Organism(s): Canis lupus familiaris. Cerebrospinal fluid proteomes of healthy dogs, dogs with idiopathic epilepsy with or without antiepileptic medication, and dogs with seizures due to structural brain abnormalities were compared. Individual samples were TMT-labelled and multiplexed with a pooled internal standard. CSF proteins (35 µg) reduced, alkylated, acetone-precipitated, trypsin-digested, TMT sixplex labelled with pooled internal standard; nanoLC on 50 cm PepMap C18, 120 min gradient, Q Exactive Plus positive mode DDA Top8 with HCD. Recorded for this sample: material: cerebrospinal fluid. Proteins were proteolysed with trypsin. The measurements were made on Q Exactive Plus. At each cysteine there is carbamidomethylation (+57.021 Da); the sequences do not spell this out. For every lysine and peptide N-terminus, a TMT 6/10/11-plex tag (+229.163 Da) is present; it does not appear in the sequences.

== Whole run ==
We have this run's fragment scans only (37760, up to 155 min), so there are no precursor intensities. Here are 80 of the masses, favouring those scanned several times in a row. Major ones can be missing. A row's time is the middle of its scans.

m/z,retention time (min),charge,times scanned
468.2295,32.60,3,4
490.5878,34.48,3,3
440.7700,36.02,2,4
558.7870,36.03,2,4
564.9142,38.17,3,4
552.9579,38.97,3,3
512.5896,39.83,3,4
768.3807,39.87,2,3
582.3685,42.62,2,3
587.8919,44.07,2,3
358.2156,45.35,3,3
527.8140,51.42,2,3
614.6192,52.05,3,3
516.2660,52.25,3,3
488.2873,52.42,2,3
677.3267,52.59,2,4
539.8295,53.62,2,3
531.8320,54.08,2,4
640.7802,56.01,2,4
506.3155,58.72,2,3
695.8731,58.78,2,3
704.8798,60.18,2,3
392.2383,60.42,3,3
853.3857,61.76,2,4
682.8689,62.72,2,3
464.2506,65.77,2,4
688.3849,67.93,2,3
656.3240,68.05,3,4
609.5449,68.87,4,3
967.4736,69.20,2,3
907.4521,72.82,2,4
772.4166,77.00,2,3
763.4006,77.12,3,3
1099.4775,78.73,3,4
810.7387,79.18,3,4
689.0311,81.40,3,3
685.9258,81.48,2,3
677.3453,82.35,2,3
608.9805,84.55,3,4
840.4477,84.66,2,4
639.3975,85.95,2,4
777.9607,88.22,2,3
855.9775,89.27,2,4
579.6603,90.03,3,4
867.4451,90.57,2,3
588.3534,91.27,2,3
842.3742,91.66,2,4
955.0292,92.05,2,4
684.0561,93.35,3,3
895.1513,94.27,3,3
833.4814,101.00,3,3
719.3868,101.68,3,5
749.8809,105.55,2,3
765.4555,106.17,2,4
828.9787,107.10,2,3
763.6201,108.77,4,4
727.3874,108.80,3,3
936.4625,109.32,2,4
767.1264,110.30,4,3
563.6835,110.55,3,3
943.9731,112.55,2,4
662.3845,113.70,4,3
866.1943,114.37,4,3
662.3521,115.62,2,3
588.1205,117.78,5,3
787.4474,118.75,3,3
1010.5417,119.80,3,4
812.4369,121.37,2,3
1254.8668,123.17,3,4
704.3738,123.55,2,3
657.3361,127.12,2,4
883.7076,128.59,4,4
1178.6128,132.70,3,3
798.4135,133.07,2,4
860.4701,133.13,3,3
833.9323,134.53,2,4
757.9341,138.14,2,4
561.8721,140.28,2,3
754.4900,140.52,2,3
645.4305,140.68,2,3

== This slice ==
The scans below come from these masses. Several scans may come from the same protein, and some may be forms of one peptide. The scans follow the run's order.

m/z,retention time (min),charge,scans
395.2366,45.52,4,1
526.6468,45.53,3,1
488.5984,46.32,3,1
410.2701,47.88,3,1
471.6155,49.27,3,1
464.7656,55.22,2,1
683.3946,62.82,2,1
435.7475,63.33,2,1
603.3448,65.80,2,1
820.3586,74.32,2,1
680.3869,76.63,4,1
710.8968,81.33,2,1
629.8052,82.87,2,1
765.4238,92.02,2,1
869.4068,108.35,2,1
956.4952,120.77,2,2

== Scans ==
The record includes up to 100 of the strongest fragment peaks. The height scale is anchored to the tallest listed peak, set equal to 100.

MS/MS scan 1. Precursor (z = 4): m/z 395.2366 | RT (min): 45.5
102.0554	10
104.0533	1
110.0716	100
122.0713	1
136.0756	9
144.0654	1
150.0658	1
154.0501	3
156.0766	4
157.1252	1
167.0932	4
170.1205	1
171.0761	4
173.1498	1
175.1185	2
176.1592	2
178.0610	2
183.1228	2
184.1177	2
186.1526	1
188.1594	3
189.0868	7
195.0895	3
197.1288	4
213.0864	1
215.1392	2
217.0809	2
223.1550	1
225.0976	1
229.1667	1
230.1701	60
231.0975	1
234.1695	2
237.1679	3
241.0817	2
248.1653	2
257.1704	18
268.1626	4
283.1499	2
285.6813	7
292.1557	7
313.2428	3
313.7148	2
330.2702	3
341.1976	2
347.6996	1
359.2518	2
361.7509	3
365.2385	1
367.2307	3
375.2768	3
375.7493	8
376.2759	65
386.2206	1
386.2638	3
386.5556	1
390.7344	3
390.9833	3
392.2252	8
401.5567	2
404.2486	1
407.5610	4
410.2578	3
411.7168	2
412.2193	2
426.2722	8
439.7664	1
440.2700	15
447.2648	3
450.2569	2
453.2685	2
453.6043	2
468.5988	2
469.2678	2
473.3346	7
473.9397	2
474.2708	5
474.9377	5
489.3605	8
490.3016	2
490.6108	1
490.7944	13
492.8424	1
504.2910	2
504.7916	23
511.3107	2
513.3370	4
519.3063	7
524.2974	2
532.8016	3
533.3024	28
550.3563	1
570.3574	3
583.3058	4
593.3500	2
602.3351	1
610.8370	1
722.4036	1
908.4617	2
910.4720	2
Annotated peaks: 102.0554 -> imm. E; 110.0716 -> imm. H; 136.0756 -> imm. Y; 167.0932 -> internal GH-CO; 195.0895 -> internal GH; 230.1701 -> whole tag; 257.1704 -> y2^2+; 285.6813 -> y3^2+; 341.1976 -> y4-H2O^2+; 359.2518 -> y1-NH3; 365.2385 -> a1; 375.7493 -> b2^2+; 376.2759 -> y1; 390.7344 -> prec-H2O^4+; 390.9833 -> prec-NH3^4+; 401.5567 -> b6^3+; 440.2700 -> b3^2+; 504.7916 -> b4^2+; 513.3370 -> y2; 524.2974 -> b5-H2O^2+; 533.3024 -> b5^2+; 570.3574 -> y3; 593.3500 -> y6^2+
Assignment: YKEEGHK (near certain)

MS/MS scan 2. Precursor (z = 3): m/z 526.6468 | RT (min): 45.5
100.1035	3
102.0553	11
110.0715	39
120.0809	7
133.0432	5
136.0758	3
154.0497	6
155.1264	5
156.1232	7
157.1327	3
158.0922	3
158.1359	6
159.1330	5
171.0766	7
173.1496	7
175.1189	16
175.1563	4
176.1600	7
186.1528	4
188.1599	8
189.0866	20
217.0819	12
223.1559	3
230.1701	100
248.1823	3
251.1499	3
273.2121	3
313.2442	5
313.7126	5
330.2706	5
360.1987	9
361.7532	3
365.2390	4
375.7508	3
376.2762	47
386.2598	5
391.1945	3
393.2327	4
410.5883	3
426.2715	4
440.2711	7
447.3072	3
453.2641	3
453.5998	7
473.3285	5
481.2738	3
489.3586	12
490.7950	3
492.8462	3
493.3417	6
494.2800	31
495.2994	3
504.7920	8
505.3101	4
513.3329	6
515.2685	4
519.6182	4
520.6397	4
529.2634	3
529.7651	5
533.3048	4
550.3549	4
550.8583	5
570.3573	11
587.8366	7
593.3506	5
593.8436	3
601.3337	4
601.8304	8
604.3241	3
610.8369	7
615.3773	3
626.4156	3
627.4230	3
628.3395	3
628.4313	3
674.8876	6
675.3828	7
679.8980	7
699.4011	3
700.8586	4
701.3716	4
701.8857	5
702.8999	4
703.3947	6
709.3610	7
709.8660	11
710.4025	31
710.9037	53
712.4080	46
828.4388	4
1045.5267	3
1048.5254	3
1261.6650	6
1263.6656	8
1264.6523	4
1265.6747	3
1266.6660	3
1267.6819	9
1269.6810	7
Same neutral mass as scan 1, at another charge and at about the same time. The peaks in common include scan 1's b2^2+, b3^2+, b4^2+, b5^2+, y1, y2, y3 and y6^2+.
Annotated peaks: 102.0553 -> imm. E; 110.0715 -> imm. H; 136.0758 -> imm. Y; 230.1701 -> whole tag; 365.2390 -> a1; 375.7508 -> b2^2+; 376.2762 -> y1; 393.2327 -> b1; 440.2711 -> b3^2+; 504.7920 -> b4^2+; 513.3329 -> y2; 520.6397 -> prec-H2O^3+; 533.3048 -> b5^2+; 570.3573 -> y3; 593.3506 -> y6^2+; 601.8304 -> b6^2+; 699.4011 -> y4; 828.4388 -> y5
Assignment: YKEEGHK (near certain)

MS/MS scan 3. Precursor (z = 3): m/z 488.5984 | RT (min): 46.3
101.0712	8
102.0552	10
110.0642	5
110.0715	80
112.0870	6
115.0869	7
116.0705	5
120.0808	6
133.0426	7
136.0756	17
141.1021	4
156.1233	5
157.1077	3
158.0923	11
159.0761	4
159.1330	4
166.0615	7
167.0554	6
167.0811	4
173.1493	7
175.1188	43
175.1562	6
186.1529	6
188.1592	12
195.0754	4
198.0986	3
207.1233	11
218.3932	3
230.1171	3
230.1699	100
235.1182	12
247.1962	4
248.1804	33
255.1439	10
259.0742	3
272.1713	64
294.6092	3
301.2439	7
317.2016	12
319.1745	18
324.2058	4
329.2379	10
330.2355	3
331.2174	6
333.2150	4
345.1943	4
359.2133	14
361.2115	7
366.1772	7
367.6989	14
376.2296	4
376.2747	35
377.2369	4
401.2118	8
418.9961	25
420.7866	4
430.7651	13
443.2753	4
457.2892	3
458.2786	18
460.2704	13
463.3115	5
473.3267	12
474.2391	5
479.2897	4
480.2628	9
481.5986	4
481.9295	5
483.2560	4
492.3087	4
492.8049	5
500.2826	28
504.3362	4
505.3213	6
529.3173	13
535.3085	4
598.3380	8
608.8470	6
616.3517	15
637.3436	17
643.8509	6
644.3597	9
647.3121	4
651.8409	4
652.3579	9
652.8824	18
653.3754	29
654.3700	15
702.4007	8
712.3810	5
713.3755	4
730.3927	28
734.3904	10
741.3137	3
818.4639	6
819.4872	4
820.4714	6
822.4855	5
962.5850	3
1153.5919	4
Annotated peaks: 102.0552 -> imm. E; 110.0715 -> imm. H; 112.0870 -> imm. R-NH3; 157.1077 -> y1-H2O; 158.0923 -> y1-NH3; 175.1188 -> y1; 230.1699 -> whole tag; 255.1439 -> y2-NH3; 272.1713 -> y2; 301.2439 -> a1; 319.1745 -> y5^2+; 329.2379 -> b1; 366.1772 -> internal HVE; 367.6989 -> y6^2+; 401.2118 -> y3; 458.2786 -> b2; 474.2391 -> b7-NH3^2+; 483.2560 -> y4-NH3; 500.2826 -> y4; 529.3173 -> b3; 598.3380 -> b4-H2O; 616.3517 -> b4; 637.3436 -> y5; 702.4007 -> a5; 712.3810 -> b5-H2O; 730.3927 -> b5; 734.3904 -> y6
Assignment: VEASNPHVEPR (near certain)

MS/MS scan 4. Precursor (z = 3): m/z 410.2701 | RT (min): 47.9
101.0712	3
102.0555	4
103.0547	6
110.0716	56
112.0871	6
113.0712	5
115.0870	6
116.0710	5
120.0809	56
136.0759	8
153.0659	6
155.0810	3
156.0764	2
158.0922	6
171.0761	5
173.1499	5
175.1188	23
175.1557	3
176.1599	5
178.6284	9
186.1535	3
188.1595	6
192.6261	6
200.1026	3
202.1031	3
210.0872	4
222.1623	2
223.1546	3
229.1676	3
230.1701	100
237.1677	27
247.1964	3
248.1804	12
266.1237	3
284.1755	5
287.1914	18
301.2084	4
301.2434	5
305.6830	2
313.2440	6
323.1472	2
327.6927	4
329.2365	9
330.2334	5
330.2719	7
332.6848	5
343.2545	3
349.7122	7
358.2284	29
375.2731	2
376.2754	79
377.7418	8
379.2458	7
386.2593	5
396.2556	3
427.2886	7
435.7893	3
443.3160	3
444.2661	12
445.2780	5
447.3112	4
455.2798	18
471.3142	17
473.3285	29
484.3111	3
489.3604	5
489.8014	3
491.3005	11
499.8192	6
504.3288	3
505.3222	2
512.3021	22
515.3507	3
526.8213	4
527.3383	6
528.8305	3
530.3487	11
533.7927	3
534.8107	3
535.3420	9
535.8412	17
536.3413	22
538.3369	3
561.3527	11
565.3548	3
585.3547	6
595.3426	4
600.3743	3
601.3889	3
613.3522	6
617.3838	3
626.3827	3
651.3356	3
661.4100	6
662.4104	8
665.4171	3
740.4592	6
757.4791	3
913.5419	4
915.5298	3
Annotated peaks: 112.0871 -> imm. R-NH3; 230.1701 -> whole tag; 237.1677 -> y2^2+; 287.1914 -> b1; 330.2334 -> a2; 358.2284 -> b2; 376.2754 -> y1; 379.2458 -> y5^2+; 435.7893 -> y6^2+; 443.3160 -> a3; 471.3142 -> b3; 473.3285 -> y2; 740.4592 -> y5-NH3
Assignment: GALAGRPK as its M+1 isotope (very likely)

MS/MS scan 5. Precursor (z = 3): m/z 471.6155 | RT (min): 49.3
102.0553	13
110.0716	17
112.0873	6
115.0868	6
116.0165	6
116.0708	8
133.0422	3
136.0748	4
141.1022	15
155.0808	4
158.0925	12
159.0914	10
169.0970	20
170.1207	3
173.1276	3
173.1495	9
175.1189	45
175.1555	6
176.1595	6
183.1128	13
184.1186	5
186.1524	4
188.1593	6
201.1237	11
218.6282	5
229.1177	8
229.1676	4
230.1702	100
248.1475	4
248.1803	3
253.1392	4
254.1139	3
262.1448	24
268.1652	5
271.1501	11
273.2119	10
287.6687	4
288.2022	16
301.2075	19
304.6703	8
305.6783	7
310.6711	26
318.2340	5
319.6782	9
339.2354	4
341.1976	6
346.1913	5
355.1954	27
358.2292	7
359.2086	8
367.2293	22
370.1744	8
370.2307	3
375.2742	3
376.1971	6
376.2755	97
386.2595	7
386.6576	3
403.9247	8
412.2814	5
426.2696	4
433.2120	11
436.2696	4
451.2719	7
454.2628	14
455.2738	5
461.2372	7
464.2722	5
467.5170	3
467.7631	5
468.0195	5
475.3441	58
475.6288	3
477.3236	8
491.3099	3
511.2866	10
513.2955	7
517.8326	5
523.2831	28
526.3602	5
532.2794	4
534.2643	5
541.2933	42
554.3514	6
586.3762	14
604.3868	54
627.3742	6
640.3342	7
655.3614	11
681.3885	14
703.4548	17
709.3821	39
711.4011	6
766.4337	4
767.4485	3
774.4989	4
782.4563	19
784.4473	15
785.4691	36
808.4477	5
Annotated peaks: 102.0553 -> imm. E; 110.0716 -> imm. H; 141.1022 -> internal PA-CO; 169.0970 -> internal PA; 184.1186 -> b1^2+; 201.1237 -> internal VE-CO; 218.6282 -> b2-H2O^2+; 229.1177 -> internal VE; 230.1702 -> whole tag; 262.1448 -> b3-H2O^2+; 268.1652 -> internal PAV; 271.1501 -> b3^2+; 310.6711 -> b4-H2O^2+; 319.6782 -> b4^2+; 339.2354 -> a1; 346.1913 -> b5-H2O^2+; 355.1954 -> b5^2+; 367.2293 -> b1; 376.2755 -> y1; 426.2696 -> a2; 454.2628 -> b2; 475.3441 -> y2; 513.2955 -> a3; 523.2831 -> b3-H2O; 541.2933 -> b3; 586.3762 -> y3-H2O; 604.3868 -> y3; 681.3885 -> a5; 703.4548 -> y4; 709.3821 -> b5; 774.4989 -> y5; 808.4477 -> b6
Assignment: HSSPAVEVK as its M+1 isotope (very likely)

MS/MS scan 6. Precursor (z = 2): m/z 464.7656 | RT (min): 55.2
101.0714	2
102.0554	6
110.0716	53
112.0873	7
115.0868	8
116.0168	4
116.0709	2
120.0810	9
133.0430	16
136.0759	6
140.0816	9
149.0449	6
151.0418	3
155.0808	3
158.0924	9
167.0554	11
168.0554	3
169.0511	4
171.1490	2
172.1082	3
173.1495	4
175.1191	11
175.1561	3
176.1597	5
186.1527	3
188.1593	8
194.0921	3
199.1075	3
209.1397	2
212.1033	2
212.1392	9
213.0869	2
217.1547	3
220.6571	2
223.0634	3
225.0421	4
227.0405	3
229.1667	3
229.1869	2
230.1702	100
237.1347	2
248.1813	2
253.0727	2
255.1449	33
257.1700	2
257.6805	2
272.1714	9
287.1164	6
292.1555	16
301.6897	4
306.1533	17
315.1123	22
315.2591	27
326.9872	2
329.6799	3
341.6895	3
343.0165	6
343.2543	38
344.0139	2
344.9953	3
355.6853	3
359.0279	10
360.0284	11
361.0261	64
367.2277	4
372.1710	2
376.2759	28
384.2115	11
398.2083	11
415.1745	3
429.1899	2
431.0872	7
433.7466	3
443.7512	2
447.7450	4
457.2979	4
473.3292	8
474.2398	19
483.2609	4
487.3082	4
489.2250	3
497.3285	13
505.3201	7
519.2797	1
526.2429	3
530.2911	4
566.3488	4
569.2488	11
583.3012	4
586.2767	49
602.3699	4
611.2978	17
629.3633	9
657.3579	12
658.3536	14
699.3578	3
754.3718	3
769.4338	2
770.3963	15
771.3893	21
Annotated peaks: nothing assigned
Assignment: not identified

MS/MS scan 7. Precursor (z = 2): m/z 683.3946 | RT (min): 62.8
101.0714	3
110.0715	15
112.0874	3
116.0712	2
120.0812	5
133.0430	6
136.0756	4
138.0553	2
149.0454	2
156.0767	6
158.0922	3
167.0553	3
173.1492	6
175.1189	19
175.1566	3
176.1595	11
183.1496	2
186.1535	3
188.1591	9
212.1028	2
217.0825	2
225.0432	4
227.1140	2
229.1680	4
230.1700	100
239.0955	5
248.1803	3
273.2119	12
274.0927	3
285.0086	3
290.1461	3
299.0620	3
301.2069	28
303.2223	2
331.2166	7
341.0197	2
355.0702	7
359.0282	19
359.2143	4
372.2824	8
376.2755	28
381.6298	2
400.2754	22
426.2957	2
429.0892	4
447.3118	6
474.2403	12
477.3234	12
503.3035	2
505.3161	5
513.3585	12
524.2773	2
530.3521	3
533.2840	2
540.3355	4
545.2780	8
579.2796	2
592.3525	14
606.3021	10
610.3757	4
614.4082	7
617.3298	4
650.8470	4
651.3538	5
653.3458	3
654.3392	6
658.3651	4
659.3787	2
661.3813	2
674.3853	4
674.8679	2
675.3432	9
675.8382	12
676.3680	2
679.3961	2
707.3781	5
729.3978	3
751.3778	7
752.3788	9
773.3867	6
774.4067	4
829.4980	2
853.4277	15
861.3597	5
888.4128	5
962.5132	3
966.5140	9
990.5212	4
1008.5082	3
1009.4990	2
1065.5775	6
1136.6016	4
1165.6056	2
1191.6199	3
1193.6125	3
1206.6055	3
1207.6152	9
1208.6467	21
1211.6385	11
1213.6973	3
Annotated peaks: 133.0430 -> imm. C(cam); 230.1700 -> whole tag; 273.2119 -> a1; 301.2069 -> b1; 372.2824 -> a2; 376.2755 -> y1; 400.2754 -> b2; 474.2403 -> internal VLTC; 505.3161 -> y2; 513.3585 -> b3; 592.3525 -> y3; 614.4082 -> b4; 674.3853 -> prec-H2O^2+; 752.3788 -> y4; 853.4277 -> y5; 962.5132 -> a7; 966.5140 -> y6; 990.5212 -> b7; 1065.5775 -> y7
Assignment: AVLTCSEK (near certain)

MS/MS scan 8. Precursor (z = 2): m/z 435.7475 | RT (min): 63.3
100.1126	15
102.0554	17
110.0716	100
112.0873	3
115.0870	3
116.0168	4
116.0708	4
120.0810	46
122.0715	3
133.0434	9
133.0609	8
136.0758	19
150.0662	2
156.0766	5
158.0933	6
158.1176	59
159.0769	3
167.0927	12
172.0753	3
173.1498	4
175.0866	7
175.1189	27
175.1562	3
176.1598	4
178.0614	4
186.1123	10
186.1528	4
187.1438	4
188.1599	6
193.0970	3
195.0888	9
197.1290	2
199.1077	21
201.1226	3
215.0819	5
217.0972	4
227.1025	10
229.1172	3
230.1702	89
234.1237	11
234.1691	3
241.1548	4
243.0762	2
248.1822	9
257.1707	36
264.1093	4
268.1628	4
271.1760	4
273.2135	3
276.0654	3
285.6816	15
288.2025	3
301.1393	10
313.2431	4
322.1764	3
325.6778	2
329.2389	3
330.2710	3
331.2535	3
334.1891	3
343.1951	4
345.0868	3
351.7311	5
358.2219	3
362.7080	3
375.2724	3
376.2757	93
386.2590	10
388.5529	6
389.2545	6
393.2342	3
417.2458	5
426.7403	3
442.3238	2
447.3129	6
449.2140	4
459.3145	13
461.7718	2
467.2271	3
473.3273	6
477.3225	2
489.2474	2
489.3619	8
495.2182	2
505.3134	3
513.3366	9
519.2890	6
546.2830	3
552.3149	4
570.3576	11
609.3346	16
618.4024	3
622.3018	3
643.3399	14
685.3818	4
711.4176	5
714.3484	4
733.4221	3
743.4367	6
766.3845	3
Annotated peaks: nothing assigned
Assignment: none found

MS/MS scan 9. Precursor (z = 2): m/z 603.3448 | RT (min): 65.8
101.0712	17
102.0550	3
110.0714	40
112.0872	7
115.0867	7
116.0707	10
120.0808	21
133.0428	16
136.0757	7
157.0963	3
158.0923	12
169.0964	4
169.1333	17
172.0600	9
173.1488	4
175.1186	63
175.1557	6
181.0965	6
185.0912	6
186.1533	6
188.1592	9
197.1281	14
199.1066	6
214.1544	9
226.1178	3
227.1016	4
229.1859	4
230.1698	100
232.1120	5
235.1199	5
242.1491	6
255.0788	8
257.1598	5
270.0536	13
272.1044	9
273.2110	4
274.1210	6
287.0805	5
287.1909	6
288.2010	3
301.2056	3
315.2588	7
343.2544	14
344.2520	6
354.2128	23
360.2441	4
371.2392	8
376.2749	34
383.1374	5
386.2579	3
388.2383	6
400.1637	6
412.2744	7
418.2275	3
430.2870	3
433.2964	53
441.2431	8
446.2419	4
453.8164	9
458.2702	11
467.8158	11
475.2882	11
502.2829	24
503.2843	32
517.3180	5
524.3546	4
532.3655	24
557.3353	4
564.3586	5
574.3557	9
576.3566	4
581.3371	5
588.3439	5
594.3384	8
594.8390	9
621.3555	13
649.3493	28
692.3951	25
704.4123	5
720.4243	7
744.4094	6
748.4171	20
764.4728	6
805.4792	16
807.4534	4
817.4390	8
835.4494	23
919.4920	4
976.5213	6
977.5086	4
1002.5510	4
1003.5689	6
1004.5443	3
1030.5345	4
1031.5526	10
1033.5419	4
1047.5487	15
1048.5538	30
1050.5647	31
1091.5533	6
Annotated peaks: 112.0872 -> imm. R-NH3; 120.0808 -> imm. F; 158.0923 -> y1-NH3; 175.1186 -> y1; 230.1698 -> whole tag; 257.1598 -> y2-NH3; 287.1909 -> b1; 354.2128 -> y3-NH3; 360.2441 -> a2; 371.2392 -> y3; 388.2383 -> b2; 441.2431 -> y4-NH3; 458.2702 -> y4; 502.2829 -> b3; 557.3353 -> y5; 594.3384 -> prec-H2O^2+; 594.8390 -> prec-H2O^2+ isotope; 621.3555 -> a4; 649.3493 -> b4; 704.4123 -> y6; 720.4243 -> a5; 748.4171 -> b5; 807.4534 -> a6; 817.4390 -> b6-H2O; 835.4494 -> b6; 919.4920 -> y8
Assignment: GTNFVSPVR (near certain)

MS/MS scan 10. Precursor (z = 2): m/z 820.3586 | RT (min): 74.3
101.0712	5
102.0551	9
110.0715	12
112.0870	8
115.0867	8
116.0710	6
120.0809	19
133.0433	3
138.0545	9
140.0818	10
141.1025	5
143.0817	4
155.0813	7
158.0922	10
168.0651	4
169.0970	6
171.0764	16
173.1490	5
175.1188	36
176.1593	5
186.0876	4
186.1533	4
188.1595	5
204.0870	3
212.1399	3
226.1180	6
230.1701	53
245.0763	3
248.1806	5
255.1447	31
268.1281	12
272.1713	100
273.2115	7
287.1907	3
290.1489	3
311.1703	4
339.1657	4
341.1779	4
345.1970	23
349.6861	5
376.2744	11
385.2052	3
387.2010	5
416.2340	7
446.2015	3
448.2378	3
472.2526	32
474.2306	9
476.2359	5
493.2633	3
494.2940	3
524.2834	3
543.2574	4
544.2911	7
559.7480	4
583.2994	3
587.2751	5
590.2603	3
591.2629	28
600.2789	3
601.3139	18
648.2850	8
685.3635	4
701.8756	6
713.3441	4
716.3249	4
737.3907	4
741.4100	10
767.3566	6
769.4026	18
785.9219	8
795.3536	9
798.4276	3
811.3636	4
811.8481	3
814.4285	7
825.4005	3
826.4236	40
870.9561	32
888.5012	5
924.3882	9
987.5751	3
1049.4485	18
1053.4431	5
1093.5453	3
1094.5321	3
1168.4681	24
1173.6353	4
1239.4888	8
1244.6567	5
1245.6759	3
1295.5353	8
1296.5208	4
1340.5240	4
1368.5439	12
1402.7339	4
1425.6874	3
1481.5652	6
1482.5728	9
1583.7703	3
Annotated peaks: 102.0551 -> imm. E; 112.0870 -> imm. R-NH3; 120.0809 -> imm. F; 158.0922 -> y1-NH3; 175.1188 -> y1; 230.1701 -> whole tag; 245.0763 -> internal ED; 255.1447 -> y2-NH3; 272.1713 -> y2; 345.1970 -> b1; 448.2378 -> a2; 472.2526 -> y4; 476.2359 -> b2; 587.2751 -> y5; 591.2629 -> b3; 648.2850 -> b4; 716.3249 -> y6; 767.3566 -> a5; 795.3536 -> b5; 811.3636 -> prec-H2O^2+; 811.8481 -> prec-NH3^2+; 924.3882 -> b6; 1049.4485 -> y9; 1053.4431 -> b7; 1168.4681 -> b8; 1239.4888 -> b9; 1295.5353 -> y11; 1368.5439 -> b10
Assignment: DMDGFEEDAEPR (near certain)

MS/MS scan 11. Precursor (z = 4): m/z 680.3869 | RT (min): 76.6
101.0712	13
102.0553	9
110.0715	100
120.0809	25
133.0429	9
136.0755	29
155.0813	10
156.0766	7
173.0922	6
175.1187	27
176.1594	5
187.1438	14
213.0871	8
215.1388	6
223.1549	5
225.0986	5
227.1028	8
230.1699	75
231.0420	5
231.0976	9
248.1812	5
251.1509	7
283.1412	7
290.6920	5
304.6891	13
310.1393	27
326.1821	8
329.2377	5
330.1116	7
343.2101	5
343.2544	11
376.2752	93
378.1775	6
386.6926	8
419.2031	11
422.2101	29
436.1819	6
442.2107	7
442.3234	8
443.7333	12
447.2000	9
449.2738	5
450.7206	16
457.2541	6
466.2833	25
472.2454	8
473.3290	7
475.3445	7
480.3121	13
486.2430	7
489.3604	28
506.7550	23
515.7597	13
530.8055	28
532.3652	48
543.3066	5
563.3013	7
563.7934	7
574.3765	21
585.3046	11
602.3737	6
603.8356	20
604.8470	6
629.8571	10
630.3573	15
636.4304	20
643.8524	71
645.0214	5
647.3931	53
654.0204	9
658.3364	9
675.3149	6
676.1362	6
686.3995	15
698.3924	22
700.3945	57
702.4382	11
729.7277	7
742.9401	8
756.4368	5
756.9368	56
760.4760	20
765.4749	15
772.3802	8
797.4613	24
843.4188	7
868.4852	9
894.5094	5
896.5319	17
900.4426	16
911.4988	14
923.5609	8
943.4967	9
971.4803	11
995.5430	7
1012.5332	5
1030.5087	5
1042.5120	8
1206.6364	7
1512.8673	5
Annotated peaks: 102.0553 -> imm. E; 110.0715 -> imm. H; 213.0871 -> internal PD; 223.1549 -> internal HL-CO; 227.1028 -> internal EP; 230.1699 -> whole tag; 251.1509 -> internal HL; 310.1393 -> internal PPD; 376.2752 -> y1; 447.2000 -> internal PPDH; 449.2738 -> y6^2+; 466.2833 -> b5^2+; 475.3445 -> y2; 530.8055 -> b6^2+; 532.3652 -> y3; 603.8356 -> y9^2+; 643.8524 -> b8^2+; 647.3931 -> y4; 676.1362 -> prec-NH3^4+; 700.3945 -> b9^2+; 729.7277 -> b16^3+; 756.9368 -> b10^2+; 760.4760 -> y5; 911.4988 -> b13^2+; 943.4967 -> y15-NH3^2+; 995.5430 -> y7-NH3; 1512.8673 -> b10
Assignment: AGTKDEPEILPPDHLN(deam)GVK (near certain)

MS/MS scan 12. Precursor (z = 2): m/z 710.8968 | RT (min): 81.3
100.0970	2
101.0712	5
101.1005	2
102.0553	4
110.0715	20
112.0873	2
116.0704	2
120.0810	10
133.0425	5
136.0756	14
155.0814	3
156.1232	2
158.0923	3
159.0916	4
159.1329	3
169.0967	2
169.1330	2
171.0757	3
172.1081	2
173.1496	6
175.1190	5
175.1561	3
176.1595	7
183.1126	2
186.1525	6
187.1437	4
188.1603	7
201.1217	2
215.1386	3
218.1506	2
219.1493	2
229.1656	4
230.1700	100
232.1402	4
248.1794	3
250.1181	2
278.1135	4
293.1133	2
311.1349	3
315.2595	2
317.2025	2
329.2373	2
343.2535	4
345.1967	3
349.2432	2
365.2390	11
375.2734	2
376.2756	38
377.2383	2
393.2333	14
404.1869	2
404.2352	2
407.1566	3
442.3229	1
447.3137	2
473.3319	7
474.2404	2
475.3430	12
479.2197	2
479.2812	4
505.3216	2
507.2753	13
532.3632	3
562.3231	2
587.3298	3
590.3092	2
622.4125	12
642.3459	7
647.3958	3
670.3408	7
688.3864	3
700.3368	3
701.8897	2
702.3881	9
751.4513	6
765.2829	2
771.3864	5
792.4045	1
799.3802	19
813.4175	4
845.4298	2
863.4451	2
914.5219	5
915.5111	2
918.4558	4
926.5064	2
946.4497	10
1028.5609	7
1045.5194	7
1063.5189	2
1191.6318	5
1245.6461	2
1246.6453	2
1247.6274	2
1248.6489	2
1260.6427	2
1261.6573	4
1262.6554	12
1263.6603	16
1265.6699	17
Annotated peaks: 102.0553 -> imm. E; 120.0810 -> imm. F; 136.0756 -> imm. Y; 230.1700 -> whole tag; 365.2390 -> a1; 376.2756 -> y1; 393.2333 -> b1; 407.1566 -> internal NYE; 475.3430 -> y2; 479.2812 -> a2; 507.2753 -> b2; 622.4125 -> y3; 642.3459 -> a3; 670.3408 -> b3; 701.8897 -> prec-H2O^2+; 702.3881 -> prec-NH3^2+; 751.4513 -> y4; 771.3864 -> a4; 799.3802 -> b4; 914.5219 -> y5; 918.4558 -> a5; 946.4497 -> b5; 1028.5609 -> y6; 1045.5194 -> b6
Assignment: YNYEFVK (near certain)

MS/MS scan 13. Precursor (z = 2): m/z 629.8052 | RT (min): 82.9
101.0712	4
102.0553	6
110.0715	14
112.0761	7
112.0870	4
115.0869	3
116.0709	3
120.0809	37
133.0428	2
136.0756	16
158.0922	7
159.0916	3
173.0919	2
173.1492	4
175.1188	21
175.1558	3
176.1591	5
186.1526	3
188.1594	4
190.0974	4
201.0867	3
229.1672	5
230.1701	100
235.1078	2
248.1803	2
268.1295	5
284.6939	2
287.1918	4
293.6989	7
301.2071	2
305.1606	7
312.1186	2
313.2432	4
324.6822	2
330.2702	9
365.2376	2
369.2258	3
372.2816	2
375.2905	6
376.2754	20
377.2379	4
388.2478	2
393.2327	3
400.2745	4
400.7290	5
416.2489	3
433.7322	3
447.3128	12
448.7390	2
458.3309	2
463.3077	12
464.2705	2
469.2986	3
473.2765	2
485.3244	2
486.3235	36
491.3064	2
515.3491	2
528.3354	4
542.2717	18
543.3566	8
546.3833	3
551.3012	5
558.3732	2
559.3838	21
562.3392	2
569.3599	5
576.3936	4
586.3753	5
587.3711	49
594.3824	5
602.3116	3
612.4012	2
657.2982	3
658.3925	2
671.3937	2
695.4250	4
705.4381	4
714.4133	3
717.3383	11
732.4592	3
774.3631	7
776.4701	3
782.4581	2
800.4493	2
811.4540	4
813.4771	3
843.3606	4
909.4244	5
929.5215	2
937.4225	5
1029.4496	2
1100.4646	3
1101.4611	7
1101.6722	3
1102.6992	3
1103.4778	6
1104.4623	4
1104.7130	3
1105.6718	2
Annotated peaks: 102.0553 -> imm. E; 112.0870 -> imm. R-NH3; 120.0809 -> imm. F; 136.0756 -> imm. Y; 158.0922 -> y1-NH3; 159.0916 -> imm. W; 175.1188 -> y1; 230.1701 -> whole tag; 305.1606 -> y2-NH3; 416.2489 -> b1; 542.2717 -> y4; 602.3116 -> b3; 657.2982 -> y5; 717.3383 -> b4; 774.3631 -> b5; 843.3606 -> y7; 909.4244 -> a6; 937.4225 -> b6
Assignment: WGEDGYFR (near certain)

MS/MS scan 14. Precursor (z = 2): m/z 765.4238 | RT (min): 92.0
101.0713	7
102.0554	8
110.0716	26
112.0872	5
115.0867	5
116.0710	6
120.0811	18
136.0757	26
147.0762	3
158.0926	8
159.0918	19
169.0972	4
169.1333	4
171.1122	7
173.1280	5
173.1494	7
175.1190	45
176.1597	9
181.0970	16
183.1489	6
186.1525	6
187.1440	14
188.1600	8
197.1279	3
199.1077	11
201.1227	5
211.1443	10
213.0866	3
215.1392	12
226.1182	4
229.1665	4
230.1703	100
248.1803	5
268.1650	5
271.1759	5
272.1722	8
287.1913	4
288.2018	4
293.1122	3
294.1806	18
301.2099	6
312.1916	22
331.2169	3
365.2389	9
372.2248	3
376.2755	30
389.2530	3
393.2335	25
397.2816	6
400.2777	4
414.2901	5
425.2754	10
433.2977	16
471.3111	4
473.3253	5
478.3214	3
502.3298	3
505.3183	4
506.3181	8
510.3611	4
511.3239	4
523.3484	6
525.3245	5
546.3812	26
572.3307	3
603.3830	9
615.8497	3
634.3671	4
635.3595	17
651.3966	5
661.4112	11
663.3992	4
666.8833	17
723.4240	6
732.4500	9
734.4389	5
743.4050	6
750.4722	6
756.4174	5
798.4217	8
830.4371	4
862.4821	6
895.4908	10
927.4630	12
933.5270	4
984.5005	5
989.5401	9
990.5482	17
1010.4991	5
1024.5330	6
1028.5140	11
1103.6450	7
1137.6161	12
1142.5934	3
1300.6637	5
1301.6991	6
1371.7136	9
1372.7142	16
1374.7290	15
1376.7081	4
Annotated peaks: 102.0554 -> imm. E; 112.0872 -> imm. R-NH3; 136.0757 -> imm. Y; 158.0926 -> y1-NH3; 175.1190 -> y1; 230.1703 -> whole tag; 271.1759 -> y2-NH3; 288.2018 -> y2; 365.2389 -> a1; 372.2248 -> y3-NH3; 389.2530 -> y3; 393.2335 -> b1; 478.3214 -> a2; 502.3298 -> y4; 506.3181 -> b2; 603.3830 -> y5; 635.3595 -> b3; 756.4174 -> prec-H2O^2+; 798.4217 -> b4; 895.4908 -> y7; 927.4630 -> b5; 1010.4991 -> b6-H2O; 1024.5330 -> y8; 1028.5140 -> b6; 1137.6161 -> y9
Assignment: YIEYETLTLR (near certain)

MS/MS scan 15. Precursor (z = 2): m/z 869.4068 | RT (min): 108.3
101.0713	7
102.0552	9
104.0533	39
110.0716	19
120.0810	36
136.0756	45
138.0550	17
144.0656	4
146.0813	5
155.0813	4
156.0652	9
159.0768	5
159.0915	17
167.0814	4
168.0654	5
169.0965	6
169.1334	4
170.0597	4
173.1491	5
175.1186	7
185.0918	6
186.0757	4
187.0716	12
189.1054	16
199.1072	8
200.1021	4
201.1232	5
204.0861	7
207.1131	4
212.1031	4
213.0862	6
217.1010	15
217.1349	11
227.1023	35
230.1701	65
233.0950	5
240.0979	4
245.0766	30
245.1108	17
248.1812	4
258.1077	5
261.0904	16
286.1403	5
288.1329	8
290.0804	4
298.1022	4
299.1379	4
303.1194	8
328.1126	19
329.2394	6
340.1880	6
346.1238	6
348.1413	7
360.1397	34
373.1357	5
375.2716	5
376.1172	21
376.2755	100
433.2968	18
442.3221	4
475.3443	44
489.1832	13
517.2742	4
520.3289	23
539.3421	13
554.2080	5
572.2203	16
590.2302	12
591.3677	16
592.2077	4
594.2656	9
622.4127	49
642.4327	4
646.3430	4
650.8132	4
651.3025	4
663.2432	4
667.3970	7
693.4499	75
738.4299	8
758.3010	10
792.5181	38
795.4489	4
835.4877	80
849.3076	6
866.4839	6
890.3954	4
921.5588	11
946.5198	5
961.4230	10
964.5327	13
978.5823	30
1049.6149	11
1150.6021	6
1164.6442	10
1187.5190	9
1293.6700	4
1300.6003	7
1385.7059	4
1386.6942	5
Annotated peaks: nothing assigned
Assignment: no confident match

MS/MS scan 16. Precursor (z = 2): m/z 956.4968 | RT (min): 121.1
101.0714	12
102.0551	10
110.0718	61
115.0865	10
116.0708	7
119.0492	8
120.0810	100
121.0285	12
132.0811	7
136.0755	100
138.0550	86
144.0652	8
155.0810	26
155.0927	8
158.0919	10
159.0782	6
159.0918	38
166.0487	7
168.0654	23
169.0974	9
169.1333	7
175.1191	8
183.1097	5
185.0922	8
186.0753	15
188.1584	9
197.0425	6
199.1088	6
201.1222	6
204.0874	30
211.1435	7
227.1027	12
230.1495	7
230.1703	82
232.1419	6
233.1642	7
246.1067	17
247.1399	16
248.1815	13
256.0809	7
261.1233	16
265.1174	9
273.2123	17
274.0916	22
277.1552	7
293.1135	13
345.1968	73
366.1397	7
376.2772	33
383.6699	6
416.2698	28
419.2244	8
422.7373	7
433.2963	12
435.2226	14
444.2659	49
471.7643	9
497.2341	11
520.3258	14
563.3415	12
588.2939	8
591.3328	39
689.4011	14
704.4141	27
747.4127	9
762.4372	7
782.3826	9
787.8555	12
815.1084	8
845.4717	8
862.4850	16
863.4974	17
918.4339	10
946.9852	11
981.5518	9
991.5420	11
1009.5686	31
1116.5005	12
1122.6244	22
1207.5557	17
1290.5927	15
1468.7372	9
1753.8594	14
Annotated peaks: nothing assigned
Assignment: no reliable match

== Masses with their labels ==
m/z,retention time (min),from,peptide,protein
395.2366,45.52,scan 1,YKEEGHK,CTSC
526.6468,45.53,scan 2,YKEEGHK,CTSC
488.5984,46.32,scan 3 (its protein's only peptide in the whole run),VEASNPHVEPR,Cadherin-6 (A0A8C0NRM5) (rests on one peptide)
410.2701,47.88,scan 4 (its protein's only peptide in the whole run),GALAGRPK as its M+1 isotope,Cytosol aminopeptidase domain-containing protein (A0A8C0NT55) (rests on one peptide)
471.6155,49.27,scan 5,HSSPAVEVK as its M+1 isotope,-
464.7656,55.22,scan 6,unknown,-
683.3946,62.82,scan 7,AVLTCSEK,F11R
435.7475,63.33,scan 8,unknown,-
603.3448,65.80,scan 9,GTNFVSPVR,CTSC
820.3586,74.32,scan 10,DMDGFEEDAEPR,45 kDa calcium-binding protein (A0A8C0LTK9)
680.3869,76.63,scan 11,AGTKDEPEILPPDHLN(deam)GVK,45 kDa calcium-binding protein (A0A8C0LTK9)
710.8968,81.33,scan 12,YNYEFVK,CTSC
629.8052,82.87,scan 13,WGEDGYFR,CTSC
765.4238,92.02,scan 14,YIEYETLTLR,CTSC
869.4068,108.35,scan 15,unknown,-
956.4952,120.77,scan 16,unknown,-

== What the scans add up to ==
- Scans 1, 2, 9, 12, 13 and 14: 5 peptides of Dipeptidyl peptidase 1 (CTSC, O97578). These scans cover residues 82-88, 145-151, 165-174, 215-223 and 405-412 of its 435 residues.
- Scans 10 and 11: 2 peptides of 45 kDa calcium-binding protein (A0A8C0LTK9). These scans cover residues 41-59 and 79-90 of its 363 residues.